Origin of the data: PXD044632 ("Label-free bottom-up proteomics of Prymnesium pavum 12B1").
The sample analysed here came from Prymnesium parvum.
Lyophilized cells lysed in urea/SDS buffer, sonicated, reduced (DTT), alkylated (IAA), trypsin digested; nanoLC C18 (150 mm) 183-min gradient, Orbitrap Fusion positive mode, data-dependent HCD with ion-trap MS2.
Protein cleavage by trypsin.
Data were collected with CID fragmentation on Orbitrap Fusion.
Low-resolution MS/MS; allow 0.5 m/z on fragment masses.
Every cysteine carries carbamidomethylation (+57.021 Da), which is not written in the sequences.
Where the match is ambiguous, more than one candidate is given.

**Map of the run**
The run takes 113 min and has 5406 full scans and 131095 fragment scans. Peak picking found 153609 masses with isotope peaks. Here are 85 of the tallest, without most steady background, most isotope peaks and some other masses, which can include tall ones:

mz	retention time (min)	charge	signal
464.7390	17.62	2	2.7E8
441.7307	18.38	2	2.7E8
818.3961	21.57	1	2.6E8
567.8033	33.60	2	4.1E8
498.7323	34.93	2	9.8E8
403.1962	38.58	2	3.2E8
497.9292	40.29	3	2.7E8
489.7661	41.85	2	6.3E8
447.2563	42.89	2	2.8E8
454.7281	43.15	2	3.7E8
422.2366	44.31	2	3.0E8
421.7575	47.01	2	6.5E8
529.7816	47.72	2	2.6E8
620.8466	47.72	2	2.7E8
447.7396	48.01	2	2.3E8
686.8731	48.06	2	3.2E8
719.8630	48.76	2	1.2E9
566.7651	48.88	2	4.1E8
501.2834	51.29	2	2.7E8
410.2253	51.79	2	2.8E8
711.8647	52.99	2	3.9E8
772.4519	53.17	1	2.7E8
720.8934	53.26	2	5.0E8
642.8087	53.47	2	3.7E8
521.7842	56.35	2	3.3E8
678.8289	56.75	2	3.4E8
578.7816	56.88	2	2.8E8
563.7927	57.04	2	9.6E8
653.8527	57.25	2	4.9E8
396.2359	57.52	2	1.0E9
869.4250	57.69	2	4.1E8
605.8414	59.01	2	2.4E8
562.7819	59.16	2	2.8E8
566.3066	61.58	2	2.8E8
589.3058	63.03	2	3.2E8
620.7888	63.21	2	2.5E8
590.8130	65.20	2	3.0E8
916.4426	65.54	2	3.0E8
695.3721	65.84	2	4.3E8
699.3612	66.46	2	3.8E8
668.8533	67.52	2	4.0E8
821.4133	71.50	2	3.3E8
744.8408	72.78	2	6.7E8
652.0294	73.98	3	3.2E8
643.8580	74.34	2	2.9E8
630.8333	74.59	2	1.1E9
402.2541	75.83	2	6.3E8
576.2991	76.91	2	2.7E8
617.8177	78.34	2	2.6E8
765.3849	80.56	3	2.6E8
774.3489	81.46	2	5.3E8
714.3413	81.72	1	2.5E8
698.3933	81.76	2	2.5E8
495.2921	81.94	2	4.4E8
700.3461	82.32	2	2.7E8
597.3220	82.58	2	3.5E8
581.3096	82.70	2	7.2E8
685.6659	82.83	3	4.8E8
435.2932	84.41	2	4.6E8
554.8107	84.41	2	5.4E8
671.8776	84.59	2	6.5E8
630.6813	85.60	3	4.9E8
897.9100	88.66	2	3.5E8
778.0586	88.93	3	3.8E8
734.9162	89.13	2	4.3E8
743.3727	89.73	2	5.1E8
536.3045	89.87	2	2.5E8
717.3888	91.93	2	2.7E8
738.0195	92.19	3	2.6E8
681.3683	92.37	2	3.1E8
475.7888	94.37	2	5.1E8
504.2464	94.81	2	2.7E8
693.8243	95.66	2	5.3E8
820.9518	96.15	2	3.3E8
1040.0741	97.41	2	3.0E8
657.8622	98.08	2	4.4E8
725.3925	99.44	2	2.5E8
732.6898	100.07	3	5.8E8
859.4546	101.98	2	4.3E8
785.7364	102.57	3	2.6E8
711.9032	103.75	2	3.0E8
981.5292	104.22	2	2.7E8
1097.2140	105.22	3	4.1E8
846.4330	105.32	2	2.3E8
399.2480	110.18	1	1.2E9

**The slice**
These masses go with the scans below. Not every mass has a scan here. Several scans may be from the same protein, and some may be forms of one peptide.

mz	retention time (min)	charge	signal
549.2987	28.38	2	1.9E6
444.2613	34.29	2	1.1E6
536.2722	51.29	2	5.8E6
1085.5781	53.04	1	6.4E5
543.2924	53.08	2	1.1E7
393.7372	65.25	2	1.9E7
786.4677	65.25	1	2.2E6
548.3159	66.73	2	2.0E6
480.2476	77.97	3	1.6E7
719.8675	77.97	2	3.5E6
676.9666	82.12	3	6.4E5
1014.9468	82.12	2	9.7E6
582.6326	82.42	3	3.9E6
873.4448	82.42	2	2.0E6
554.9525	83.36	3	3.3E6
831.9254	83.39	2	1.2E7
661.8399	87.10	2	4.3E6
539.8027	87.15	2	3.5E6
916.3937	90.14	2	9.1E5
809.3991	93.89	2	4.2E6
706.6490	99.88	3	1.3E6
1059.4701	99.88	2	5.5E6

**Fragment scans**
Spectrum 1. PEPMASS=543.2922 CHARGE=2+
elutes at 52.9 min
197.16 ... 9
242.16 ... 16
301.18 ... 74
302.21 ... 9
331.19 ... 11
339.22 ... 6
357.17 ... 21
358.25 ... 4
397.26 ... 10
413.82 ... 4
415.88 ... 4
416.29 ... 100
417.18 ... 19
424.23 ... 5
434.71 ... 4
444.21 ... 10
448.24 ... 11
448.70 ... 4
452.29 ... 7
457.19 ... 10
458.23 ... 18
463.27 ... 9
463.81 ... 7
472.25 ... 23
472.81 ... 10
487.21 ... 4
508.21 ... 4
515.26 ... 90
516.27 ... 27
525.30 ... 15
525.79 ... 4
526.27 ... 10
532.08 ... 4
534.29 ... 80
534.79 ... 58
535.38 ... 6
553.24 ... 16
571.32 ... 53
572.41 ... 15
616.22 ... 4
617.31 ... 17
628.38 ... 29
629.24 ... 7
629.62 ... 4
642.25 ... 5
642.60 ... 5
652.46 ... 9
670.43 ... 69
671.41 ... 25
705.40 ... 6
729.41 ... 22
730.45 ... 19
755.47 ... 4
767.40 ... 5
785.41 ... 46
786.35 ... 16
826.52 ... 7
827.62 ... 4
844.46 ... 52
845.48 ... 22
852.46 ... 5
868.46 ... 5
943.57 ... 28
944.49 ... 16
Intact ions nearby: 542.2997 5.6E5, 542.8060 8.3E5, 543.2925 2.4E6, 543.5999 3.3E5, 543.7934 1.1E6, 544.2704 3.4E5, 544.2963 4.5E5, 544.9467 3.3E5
Peptide call: AAVDTLVDPGK - 0.99
Peak identities:
b3 242.16
y3 301.18
b4-18 339.22
b4 357.17
b4 iso1 358.25
y4 416.29
y4 iso1 417.18
b5 458.23
y9^2 472.25
y5 515.26
y5 iso1 516.27
p-18^2 534.29
b6-18 553.24
b6 571.32
b6 iso1 572.41
y6 628.38
y6 iso1 629.24
b7-18 652.46
b7 670.43
b7 iso1 671.41
y7 729.41
b8-18 767.40
b8 785.41
b8 iso1 786.35
y8-18 826.52
y8-18 iso1 827.62
y8 844.46
y8 iso1 845.48
y9 943.57
y9 iso1 944.49

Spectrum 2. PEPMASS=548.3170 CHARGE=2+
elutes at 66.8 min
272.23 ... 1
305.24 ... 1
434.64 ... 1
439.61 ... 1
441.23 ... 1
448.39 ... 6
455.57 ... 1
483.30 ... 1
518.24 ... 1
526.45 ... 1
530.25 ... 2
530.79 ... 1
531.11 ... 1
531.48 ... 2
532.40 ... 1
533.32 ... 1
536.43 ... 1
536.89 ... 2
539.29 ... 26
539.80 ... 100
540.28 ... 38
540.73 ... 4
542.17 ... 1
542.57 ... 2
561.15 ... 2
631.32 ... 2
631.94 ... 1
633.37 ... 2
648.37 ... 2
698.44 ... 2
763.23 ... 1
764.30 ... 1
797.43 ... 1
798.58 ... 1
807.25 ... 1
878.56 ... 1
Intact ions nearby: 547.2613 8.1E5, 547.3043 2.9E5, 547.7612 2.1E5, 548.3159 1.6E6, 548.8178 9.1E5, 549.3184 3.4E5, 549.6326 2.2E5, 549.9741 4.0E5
Peptide call: QGIVHIPFGK - 0.99
Peak identities:
y4 448.39
p-18^2 539.29
p-17^2 540.28
b6-17 631.32
b6 648.37

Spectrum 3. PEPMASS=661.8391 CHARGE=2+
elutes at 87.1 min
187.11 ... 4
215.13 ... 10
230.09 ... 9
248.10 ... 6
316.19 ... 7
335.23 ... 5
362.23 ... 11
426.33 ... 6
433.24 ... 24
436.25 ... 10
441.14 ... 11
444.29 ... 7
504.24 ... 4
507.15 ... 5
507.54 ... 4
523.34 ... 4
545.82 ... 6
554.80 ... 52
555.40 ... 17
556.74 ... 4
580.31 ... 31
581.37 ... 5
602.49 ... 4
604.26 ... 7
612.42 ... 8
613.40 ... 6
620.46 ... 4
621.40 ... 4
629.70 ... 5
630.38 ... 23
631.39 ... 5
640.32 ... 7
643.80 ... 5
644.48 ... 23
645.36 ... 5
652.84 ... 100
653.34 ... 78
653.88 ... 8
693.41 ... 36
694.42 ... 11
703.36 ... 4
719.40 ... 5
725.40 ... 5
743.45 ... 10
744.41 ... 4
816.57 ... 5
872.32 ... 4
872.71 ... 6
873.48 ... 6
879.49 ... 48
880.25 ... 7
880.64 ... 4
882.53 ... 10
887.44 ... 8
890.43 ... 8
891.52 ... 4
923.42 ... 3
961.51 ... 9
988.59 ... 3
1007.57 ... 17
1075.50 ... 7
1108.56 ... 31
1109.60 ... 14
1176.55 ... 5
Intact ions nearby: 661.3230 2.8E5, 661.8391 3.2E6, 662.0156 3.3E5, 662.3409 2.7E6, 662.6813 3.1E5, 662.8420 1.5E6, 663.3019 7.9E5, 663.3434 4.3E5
Peptide call: TLTQWLM(+15.99)ANTK - 0.99
Peak identities:
a2 187.11
b2 215.13
y2-18 230.09
y2 248.10
b3 316.19
y3 362.23
b4-18 426.33
y4 433.24
b4 444.29
y8^2 504.24
y9^2 554.80
y5 580.31
y5 iso1 581.37
b5-18 612.42
b5 630.38
b5 iso1 631.39
p-18^2 652.84
y6 693.41
y6 iso1 694.42
b6-18 725.40
b6 743.45
b6 iso1 744.41
y7 879.49
b7 890.43
b7 iso1 891.52
b8 961.51
y8 1007.57
b9 1075.50
y9 1108.56
y9 iso1 1109.60
b10 1176.55

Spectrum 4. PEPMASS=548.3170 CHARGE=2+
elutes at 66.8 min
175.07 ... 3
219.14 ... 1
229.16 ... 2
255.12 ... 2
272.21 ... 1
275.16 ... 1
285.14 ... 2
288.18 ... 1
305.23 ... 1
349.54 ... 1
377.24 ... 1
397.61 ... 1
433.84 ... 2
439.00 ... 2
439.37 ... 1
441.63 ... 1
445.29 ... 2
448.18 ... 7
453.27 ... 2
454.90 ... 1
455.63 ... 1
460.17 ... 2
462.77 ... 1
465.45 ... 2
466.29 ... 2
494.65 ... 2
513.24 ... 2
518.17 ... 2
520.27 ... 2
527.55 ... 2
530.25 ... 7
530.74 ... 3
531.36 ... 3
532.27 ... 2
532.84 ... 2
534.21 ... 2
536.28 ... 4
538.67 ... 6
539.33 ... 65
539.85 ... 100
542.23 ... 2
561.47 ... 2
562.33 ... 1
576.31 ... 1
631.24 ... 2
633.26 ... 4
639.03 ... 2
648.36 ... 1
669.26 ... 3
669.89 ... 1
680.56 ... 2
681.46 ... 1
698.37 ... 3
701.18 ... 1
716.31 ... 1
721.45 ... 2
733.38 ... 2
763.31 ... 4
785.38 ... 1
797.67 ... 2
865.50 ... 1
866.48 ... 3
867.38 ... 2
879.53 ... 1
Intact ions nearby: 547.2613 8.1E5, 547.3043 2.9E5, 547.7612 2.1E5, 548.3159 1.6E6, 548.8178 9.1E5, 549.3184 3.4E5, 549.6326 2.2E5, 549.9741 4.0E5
Peptide call: QGIVHIPFGK - 0.90
Peak identities:
y4 448.18
p-18^2 539.33
b6-17 631.24
y6 698.37

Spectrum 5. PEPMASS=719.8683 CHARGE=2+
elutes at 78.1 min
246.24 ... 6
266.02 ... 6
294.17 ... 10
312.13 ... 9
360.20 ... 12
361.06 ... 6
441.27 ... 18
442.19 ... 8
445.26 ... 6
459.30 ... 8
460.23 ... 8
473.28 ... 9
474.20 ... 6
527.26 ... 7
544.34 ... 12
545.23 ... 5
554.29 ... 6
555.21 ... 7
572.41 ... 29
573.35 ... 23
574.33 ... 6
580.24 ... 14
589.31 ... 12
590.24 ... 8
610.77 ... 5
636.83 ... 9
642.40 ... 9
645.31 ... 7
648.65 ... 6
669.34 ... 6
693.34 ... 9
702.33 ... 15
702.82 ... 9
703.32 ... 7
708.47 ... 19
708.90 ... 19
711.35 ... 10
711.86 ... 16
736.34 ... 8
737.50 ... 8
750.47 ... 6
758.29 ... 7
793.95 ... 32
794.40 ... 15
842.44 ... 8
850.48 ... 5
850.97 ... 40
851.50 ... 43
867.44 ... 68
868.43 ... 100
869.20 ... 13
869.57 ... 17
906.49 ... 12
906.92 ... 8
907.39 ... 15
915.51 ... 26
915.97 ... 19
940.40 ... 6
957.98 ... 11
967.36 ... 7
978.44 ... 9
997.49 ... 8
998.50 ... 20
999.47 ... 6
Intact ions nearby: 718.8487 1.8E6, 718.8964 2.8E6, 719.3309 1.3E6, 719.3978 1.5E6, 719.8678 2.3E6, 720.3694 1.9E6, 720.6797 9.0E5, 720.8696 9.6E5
Peptide call: MLDLVPTDIHER - 0.98
Peak identities:
b3 360.20
y3 441.27
a4 445.26
b4 473.28
a5 544.34
b5 572.41
y7-17 850.48
y7 867.44
b9 998.50
b9 iso1 999.47

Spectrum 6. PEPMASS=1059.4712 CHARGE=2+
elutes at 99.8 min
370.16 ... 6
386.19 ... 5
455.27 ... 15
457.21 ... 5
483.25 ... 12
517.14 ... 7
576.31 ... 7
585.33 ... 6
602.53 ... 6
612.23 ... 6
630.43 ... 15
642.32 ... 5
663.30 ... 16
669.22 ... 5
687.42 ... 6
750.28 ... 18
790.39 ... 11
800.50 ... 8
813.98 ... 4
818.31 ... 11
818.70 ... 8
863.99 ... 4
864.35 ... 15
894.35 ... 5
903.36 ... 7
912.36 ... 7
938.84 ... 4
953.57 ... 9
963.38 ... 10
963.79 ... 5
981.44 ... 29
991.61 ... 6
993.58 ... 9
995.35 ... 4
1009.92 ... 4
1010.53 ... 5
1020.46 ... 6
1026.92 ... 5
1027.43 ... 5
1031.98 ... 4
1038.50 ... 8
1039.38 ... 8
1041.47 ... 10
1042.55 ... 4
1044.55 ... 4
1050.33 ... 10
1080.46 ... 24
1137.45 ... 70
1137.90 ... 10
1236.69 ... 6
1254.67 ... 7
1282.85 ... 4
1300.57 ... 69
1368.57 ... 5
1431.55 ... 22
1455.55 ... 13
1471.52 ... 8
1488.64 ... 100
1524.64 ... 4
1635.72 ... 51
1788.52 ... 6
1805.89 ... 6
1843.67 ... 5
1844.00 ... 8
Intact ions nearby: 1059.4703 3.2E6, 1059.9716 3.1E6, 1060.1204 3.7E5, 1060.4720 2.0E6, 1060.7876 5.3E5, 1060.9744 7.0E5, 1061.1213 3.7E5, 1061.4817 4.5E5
Peptide call: AGIAGLFGMYGSENSSGDEQK - 0.99
Peak identities:
b5 370.16
y3-18 386.19
a6 455.27
b6 483.25
y5 576.31
b7-18 612.23
b7 630.43
y6 663.30
b8 687.42
y7 750.28
a9 790.39
b9-18 800.50
y15^2 818.70
y8 864.35
y17-18^2 894.35
y17^2 903.36
y18^2 938.84
a10 953.57
b10-18 963.38
b10 981.44
y9 993.58
y19^2 995.35
a11 1010.53
b11-18 1020.46
b11 1038.50
p-18^2 1050.33
y10 1080.46
y11 1137.45
b13-18 1236.69
b13 1254.67
y12 1300.57
b14 1368.57
y13 1431.55
b15 1455.55
y14-17 1471.52
y14 1488.64
b16-18 1524.64
y15 1635.72
y17 1805.89
b19 1843.67

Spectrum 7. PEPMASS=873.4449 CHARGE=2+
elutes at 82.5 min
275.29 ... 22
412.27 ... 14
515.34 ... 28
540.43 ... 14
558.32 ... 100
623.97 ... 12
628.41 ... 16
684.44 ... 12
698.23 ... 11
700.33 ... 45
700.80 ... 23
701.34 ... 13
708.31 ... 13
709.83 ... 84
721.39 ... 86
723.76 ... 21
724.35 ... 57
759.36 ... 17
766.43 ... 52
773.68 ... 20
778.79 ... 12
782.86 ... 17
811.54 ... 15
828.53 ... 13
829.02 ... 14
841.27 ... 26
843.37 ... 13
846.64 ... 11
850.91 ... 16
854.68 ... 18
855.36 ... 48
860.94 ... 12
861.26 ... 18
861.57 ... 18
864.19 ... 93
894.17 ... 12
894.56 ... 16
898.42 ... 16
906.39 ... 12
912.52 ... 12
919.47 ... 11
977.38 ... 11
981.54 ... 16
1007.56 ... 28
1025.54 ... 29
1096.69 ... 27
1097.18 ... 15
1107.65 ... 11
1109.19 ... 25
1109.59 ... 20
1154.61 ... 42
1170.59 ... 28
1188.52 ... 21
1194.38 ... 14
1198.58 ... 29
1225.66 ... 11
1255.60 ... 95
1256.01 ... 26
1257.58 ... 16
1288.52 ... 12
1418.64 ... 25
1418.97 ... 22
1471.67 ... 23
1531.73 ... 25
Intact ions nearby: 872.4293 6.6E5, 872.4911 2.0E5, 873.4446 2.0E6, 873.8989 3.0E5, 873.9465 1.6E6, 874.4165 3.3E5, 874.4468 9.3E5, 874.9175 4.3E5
Peptide call: TILYGGCFIYPADKK - 0.99
Peak identities:
y2 275.29
y5 558.32
y11^2 628.41
y12^2 709.83
y6 721.39
y13^2 766.43
p-18^2 864.19
b8 912.52
y8 981.54
b9-18 1007.56
b9 1025.54
b10-18 1170.59
b10 1188.52
y10 1198.58
y11 1255.60
a11 1257.58
y12 1418.64
b13 1471.67
y13 1531.73

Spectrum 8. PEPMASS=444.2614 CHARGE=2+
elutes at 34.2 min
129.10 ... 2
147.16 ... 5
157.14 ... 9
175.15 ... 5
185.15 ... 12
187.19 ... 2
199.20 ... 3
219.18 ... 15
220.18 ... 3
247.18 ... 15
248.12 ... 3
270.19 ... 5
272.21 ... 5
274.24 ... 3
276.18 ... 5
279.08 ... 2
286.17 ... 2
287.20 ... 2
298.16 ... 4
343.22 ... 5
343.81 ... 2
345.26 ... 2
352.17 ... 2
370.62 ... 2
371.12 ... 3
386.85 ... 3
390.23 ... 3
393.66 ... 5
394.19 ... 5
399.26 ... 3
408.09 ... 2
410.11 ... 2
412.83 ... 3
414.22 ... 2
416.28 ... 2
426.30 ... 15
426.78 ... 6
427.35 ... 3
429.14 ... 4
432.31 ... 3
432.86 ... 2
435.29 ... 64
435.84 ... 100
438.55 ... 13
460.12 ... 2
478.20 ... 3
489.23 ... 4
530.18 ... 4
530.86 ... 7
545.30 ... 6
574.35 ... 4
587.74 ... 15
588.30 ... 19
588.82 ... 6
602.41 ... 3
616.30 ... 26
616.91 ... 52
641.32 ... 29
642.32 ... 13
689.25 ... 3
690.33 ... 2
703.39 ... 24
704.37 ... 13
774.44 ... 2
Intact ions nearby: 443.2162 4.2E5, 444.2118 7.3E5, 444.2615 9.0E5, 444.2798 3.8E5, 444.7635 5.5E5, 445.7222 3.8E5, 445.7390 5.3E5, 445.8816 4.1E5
Peptide call: IATLVNEK - 0.99
Peak identities:
y1-18 129.10
y1 147.16
a2 157.14
b2 185.15
y2 276.18
b3 286.17
y3 390.23
b4 399.26
p-18^2 435.29
y4 489.23
y5 602.41
y6 703.39
y6 iso1 704.37
y7 774.44

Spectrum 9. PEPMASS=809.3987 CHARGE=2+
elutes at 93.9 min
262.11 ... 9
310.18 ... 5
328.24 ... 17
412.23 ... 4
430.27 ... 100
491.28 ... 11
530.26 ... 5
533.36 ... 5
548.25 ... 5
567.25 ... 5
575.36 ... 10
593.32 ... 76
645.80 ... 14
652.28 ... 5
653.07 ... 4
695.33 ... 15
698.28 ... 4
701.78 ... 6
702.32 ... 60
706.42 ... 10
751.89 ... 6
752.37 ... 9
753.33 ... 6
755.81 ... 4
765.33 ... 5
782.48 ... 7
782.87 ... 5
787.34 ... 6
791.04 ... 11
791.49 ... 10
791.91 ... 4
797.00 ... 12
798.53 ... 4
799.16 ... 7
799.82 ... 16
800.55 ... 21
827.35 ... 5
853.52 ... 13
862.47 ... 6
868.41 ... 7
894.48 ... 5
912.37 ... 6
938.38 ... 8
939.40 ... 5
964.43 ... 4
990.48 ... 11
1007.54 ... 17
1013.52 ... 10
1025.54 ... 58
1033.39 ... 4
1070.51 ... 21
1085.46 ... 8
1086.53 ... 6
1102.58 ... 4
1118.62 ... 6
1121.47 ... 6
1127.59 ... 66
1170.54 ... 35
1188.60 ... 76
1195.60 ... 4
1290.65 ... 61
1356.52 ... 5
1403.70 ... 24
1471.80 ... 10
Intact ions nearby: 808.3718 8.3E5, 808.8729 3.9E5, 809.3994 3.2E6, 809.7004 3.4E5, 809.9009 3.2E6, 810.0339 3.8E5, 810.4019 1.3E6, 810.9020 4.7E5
Relative to scan 7, the neutral mass is about 128.09 Da lighter. The peaks in common include that scan's b8, b9, b10 and b13. Moved by the same mass: scan 7's y5 to 430.27 (y4 here), y6 to 593.32 (y5 here), y8 to 853.52 (y7 here), y10 to 1070.51 (y9 here), y11 to 1127.59 (y10 here).
Peptide call: TILYGGCFIYPADK - 0.99
Peak identities:
y2 262.11
b3-18 310.18
b3 328.24
y4-18 412.23
y4 430.27
b4 491.28
b5-18 530.26
b5 548.25
y5-18 575.36
y5 593.32
y11^2 645.80
y12^2 702.32
y6 706.42
b7 765.33
p-18^2 800.55
y7 853.52
b8-18 894.48
b8 912.37
b9-18 1007.54
y8 1013.52
b9 1025.54
y9 1070.51
y10 1127.59
b10-18 1170.54
b10 1188.60
y11 1290.65
y12 1403.70
b13 1471.80

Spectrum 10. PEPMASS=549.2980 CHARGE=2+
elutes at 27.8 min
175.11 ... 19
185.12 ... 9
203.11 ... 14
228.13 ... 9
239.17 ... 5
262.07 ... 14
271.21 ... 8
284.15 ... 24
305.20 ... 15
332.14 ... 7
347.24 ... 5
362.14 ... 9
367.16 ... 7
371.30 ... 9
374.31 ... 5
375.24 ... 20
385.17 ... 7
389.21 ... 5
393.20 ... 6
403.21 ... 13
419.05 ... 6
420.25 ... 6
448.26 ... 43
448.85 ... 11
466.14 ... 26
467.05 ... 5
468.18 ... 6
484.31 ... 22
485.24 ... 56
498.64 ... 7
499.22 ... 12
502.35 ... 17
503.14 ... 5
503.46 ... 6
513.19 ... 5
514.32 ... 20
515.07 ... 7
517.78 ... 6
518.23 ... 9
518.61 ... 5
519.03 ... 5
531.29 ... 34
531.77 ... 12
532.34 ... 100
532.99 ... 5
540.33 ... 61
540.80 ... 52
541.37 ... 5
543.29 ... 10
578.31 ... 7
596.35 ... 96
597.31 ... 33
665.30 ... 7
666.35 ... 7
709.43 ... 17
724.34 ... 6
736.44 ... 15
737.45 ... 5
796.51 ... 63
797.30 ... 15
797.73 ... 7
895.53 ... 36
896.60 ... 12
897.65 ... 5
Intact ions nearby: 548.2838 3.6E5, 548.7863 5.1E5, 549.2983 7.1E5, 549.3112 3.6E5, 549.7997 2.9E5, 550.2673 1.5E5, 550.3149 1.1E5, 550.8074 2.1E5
Peptide call: TTVSLPHGTGK - 0.99
Peak identities:
a2 175.11
b2-18 185.12
b2 203.11
b3-18 284.15
y3 305.20
y4 362.14
b4-18 371.30
b4 389.21
y9^2 448.26
b5-18 484.31
y5 499.22
b5 502.35
p-18^2 540.33
y6-18 578.31
y6 596.35
y6 iso1 597.31
y7 709.43
b7 736.44
b7 iso1 737.45
y8 796.51
y9 895.53
y9 iso1 896.60

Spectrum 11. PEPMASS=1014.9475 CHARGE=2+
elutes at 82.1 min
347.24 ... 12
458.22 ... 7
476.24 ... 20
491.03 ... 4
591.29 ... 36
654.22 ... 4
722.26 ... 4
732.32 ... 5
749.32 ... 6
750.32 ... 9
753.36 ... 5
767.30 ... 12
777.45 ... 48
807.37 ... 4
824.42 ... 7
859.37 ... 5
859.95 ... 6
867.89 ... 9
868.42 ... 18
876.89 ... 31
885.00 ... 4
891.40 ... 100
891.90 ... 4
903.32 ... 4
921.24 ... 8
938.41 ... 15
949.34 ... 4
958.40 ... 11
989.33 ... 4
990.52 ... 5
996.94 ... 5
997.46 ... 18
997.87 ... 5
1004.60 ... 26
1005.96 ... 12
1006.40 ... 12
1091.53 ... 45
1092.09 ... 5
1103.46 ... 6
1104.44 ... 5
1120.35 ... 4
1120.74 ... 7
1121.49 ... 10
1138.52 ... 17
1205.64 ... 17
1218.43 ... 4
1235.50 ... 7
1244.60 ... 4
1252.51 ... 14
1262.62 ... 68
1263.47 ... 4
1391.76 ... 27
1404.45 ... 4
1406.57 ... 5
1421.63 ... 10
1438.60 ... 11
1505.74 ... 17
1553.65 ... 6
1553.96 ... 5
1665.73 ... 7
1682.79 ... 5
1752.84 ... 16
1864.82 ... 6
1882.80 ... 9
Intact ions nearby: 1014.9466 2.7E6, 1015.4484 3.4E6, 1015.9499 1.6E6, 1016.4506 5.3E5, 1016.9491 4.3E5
Peptide call: IYSCNEGNSLNWDESIK - 0.99
Peak identities:
y3 347.24
y4-18 458.22
y4 476.24
y5 591.29
b6-18 749.32
b6-17 750.32
y13^2 753.36
b6 767.30
y6 777.45
b7-17 807.37
b7 824.42
y15-18^2 867.89
y15^2 876.89
y7 891.40
b8 938.41
y16^2 958.40
a9 997.46
y8 1004.60
p-18^2 1005.96
y9 1091.53
b10-18 1120.35
b10-17 1121.49
b10 1138.52
y10 1205.64
b11-17 1235.50
y11-18 1244.60
b11 1252.51
y11 1262.62
y11 iso1 1263.47
y12 1391.76
b12-17 1421.63
b12 1438.60
y13 1505.74
b13 1553.65
b14 1682.79
y15 1752.84
b16-18 1864.82
b16 1882.80

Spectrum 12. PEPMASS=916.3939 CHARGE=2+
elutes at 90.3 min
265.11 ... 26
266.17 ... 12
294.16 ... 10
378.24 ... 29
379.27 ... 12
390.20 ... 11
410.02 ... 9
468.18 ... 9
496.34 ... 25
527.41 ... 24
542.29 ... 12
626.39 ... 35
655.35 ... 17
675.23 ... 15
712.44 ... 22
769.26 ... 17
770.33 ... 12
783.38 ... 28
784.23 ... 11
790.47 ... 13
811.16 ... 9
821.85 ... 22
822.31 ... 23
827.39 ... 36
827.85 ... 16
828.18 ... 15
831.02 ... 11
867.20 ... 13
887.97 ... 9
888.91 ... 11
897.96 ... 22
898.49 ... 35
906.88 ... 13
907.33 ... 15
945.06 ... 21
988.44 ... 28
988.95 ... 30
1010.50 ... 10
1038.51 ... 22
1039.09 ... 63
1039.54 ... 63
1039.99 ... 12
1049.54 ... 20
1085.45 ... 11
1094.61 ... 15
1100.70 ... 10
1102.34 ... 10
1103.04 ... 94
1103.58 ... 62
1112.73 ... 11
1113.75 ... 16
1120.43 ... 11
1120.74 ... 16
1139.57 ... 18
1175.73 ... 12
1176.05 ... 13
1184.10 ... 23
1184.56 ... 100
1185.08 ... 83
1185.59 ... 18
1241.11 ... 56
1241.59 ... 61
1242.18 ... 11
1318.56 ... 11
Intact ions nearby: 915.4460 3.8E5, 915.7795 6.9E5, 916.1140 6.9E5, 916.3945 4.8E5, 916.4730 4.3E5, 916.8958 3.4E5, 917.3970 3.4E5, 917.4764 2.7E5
Peptide call: (+42.01)-TSEM(+15.99)SVENIASESDFK - 0.90
Peak identities:
y2 294.16
y4 496.34
b6-18 675.23
y6 712.44
y7 783.38
y7 iso1 784.23
b7 822.31
p-18^2 907.33
y9 1010.50
b9 1049.54
b10-17 1103.58
b10 1120.43
y10 1139.57
b12-18 1318.56

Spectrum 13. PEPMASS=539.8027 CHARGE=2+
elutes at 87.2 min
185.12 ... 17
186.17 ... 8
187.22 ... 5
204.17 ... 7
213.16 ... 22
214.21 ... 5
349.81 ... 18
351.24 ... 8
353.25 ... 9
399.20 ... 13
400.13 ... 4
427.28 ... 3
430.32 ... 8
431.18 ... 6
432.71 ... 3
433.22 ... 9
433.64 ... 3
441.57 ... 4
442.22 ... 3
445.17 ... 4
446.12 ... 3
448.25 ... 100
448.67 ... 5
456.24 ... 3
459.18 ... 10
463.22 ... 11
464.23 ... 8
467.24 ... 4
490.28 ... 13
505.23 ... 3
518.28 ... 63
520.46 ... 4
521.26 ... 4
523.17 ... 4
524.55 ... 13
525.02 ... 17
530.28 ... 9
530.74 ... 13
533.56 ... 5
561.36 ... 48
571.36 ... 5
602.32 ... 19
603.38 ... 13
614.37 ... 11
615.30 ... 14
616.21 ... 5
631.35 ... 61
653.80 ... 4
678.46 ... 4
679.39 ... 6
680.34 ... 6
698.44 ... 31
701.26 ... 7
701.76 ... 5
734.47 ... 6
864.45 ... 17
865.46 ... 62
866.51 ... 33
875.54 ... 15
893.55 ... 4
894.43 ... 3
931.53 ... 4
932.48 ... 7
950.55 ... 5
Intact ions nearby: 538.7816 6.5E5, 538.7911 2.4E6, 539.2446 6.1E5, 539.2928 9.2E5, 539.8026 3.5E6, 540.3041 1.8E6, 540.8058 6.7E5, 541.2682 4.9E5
Peptide call: (-17.03)-QGIVHIPFGK - 0.99
Peak identities:
y2 204.17
y6^2 349.81
y3 351.24
a4 353.25
y7^2 399.20
y4-18 430.32
y4 448.25
a5 490.28
b5 518.28
p-18^2 530.74
y5 561.36
b6-17 614.37
b6 631.35
y6 698.44
b8 875.54
y8-17 893.55
y8-17 iso1 894.43
b9 932.48
y9-17 950.55

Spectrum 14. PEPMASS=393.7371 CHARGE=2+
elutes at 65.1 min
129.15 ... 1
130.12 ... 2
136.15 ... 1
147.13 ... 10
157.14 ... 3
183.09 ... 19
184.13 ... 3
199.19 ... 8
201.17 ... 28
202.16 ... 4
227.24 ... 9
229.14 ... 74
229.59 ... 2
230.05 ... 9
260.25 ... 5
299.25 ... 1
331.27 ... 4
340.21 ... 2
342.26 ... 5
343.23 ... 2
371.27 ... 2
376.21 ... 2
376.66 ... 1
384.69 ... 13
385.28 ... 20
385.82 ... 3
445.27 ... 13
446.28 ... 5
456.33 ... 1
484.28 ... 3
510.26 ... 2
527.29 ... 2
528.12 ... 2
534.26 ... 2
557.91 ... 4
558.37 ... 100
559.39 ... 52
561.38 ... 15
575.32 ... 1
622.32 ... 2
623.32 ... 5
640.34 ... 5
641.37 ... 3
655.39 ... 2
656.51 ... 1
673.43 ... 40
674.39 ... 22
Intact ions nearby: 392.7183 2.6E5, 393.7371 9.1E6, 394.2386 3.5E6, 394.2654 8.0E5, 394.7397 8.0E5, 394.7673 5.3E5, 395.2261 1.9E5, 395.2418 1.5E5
Peptide call: LDLNALK - 0.99
Peak identities:
y1-17 130.12
y1 147.13
a2 201.17
b2 229.14
y2 260.25
y3 331.27
b3 342.26
p-18^2 384.69
y4 445.27
y4 iso1 446.28
b5-17 510.26
b5 527.29
y5 558.37
b6-17 623.32
b6 640.34
b6 iso1 641.37
y6 673.43
y6 iso1 674.39

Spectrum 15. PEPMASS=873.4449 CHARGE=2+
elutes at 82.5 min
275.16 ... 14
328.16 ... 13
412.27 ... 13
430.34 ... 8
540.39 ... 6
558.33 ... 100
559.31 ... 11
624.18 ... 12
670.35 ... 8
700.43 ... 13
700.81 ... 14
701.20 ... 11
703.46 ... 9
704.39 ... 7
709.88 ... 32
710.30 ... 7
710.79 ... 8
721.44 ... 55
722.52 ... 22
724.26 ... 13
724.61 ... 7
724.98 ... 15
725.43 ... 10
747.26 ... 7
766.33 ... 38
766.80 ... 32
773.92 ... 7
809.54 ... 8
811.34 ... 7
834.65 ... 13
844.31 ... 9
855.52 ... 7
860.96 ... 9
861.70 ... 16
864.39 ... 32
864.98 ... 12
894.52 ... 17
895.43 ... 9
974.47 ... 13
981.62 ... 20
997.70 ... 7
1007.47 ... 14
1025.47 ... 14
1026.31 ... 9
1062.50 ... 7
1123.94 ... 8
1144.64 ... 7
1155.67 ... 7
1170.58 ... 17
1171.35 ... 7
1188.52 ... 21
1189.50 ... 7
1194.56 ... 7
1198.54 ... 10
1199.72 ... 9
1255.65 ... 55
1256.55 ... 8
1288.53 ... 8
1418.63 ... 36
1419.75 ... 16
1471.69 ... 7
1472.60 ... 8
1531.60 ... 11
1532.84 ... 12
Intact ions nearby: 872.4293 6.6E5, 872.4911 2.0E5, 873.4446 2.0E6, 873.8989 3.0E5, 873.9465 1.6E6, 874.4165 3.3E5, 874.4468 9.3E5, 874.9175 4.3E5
The same precursor as scan 7 and at about the same time. Shared peaks include scan 7's y6, y8, y10, y11, y12, y12^2, y13 and y13^2.
Peptide call: TILYGGCFIYPADKK - 0.99
Peak identities:
y2 275.16
b3 328.16
y5-18 540.39
y5 558.33
y5 iso1 559.31
y12-18^2 700.81
y12^2 709.88
y6 721.44
y6 iso1 722.52
b7-18 747.26
y13^2 766.33
p-18^2 864.39
y8 981.62
b9-18 1007.47
b9 1025.47
b9 iso1 1026.31
b10-18 1170.58
b10 1188.52
b10 iso1 1189.50
y10 1198.54
y10 iso1 1199.72
y11 1255.65
y11 iso1 1256.55
y12 1418.63
y12 iso1 1419.75
b13 1471.69
y13 1531.60

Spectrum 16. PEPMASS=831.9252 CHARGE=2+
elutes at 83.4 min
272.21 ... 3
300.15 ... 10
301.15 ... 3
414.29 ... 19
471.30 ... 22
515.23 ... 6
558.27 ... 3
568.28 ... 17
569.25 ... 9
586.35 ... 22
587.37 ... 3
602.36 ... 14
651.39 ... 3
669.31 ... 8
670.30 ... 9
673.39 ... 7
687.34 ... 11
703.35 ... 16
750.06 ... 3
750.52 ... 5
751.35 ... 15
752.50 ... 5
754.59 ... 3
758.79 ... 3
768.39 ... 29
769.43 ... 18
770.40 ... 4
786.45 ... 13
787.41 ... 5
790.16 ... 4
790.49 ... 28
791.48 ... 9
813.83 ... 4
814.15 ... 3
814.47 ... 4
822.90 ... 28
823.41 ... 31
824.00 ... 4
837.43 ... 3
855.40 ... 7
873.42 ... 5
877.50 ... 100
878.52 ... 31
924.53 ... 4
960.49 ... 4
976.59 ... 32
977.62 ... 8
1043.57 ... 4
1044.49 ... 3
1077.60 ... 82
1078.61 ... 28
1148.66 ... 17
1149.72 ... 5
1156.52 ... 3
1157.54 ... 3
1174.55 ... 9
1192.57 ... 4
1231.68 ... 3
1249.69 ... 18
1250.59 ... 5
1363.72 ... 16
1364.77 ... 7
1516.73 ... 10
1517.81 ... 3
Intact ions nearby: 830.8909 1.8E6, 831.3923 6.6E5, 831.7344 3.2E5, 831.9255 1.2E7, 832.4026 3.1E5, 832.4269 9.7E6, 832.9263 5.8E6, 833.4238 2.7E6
Peptide call: LWNTATVSSTMGPGIK - 0.99
Peak identities:
a2 272.21
b2 300.15
b3 or y4 414.29
y5 471.30
b4 515.23
a5 558.27
b5-18 568.28
b5 586.35
b5 iso1 587.37
y6 602.36
b6-18 669.31
b6-17 670.30
y14-18^2 673.39
b6 687.34
y7 703.35
b7-18 768.39
b7 786.45
b7 iso1 787.41
y8 790.49
y8 iso1 791.48
p-18^2 822.90
b8-18 855.40
b8 873.42
y9 877.50
y9 iso1 878.52
b9 960.49
y10 976.59
y10 iso1 977.62
b10-18 1043.57
y11 1077.60
y11 iso1 1078.61
y12 1148.66
y12 iso1 1149.72
b11-18 1174.55
b11 1192.57
y13 1249.69
y13 iso1 1250.59
y14 1363.72
y14 iso1 1364.77
b15 1516.73
b15 iso1 1517.81

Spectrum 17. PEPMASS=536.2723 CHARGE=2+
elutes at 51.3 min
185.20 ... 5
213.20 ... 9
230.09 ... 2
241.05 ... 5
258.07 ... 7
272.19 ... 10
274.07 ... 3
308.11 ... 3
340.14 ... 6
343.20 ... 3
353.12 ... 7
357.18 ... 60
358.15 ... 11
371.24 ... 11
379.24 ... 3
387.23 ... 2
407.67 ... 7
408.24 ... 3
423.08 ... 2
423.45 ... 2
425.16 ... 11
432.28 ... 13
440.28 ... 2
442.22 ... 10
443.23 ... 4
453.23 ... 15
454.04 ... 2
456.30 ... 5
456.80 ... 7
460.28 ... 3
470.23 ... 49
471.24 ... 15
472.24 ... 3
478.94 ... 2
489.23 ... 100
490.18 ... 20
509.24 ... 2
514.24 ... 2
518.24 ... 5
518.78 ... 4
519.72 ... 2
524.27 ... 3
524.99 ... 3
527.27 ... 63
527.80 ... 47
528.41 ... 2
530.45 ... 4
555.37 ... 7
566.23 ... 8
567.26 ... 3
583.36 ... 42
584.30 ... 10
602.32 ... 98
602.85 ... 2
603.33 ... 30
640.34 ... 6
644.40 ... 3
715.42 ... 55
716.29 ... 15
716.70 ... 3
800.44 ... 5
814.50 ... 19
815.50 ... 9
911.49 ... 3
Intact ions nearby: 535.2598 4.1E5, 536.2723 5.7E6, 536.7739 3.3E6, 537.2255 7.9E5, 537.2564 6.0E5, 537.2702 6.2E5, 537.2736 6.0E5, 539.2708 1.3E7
Peptide call: CPVILGCPR - 0.99
Peak identities:
a2 230.09
b2 258.07
y2 272.19
b3 357.18
b3 iso1 358.15
y3 432.28
a4 442.22
y8^2 456.30
b4 470.23
b4 iso1 471.24
y4 489.23
y4 iso1 490.18
p-18^2 527.27
a5 555.37
b5 583.36
b5 iso1 584.30
y5 602.32
b6 640.34
y6 715.42
y6 iso1 716.29
b7 800.44
y7 814.50
y7 iso1 815.50
y8 911.49

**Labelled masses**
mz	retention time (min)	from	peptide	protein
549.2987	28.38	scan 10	TTVSLPHGTGK	Ribosomal protein (A0AB34JFN0)
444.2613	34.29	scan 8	IATLVNEK	DNA topoisomerase (ATP-hydrolyzing) (A0AB34INT5)
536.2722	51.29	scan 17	CPVILGCPR	Fructose-1,6-bisphosphatase, cytosolic (A0AB34JBB3)
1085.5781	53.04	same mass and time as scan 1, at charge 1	AAVDTLVDPGK	Ribosomal protein (A0AB34JFN0)
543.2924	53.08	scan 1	AAVDTLVDPGK	Ribosomal protein (A0AB34JFN0)
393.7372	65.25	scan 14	LDLNALK	Ribosomal protein (A0AB34JFN0)
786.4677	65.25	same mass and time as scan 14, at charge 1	LDLNALK	Ribosomal protein (A0AB34JFN0)
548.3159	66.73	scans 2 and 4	QGIVHIPFGK	Ribosomal protein (A0AB34JFN0)
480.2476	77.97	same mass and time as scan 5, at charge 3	MLDLVPTDIHER	Fructose-1,6-bisphosphatase, cytosolic (A0AB34JBB3)
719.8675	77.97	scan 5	MLDLVPTDIHER	Fructose-1,6-bisphosphatase, cytosolic (A0AB34JBB3)
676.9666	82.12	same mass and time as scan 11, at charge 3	IYSCNEGNSLNWDESIK	Fructose-1,6-bisphosphatase, cytosolic (A0AB34JBB3)
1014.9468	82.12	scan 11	IYSCNEGNSLNWDESIK	Fructose-1,6-bisphosphatase, cytosolic (A0AB34JBB3)
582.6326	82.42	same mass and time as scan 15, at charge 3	TILYGGCFIYPADKK	Fructose-1,6-bisphosphatase, cytosolic (A0AB34JBB3)
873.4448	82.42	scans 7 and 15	TILYGGCFIYPADKK	Fructose-1,6-bisphosphatase, cytosolic (A0AB34JBB3)
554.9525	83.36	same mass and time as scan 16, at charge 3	LWNTATVSSTMGPGIK	Ribosomal protein (A0AB34JFN0)
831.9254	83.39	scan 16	LWNTATVSSTMGPGIK	Ribosomal protein (A0AB34JFN0)
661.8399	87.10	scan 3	TLTQWLM(+15.99)ANTK	Fructose-1,6-bisphosphatase, cytosolic (A0AB34JBB3)
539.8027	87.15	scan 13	(-17.03)-QGIVHIPFGK	Ribosomal protein (A0AB34JFN0)
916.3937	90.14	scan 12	(+42.01)-TSEM(+15.99)SVENIASESDFK	Fructose-1,6-bisphosphatase, cytosolic (A0AB34JBB3)
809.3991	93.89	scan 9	TILYGGCFIYPADK	Fructose-1,6-bisphosphatase, cytosolic (A0AB34JBB3)
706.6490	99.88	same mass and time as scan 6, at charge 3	AGIAGLFGMYGSENSSGDEQK	Fructose-1,6-bisphosphatase, cytosolic (A0AB34JBB3)
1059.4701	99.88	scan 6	AGIAGLFGMYGSENSSGDEQK	Fructose-1,6-bisphosphatase, cytosolic (A0AB34JBB3)

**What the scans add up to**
- Scans 1, 2, 4, 10, 13, 14 and 16: 5 peptides of Ribosomal protein (AB1Y20_022200, A0AB34JFN0). These scans cover residues 46-56, 98-108, 205-214 and 245-267 of its 271 residues.
- Scans 3, 5, 6, 7, 9, 11, 12, 15 and 17: 8 peptides of Fructose-1,6-bisphosphatase, cytosolic (AB1Y20_002302, A0AB34JBB3). These scans cover residues 2-28, 53-73, 214-230, 256-270 and 308-328 of its 341 residues.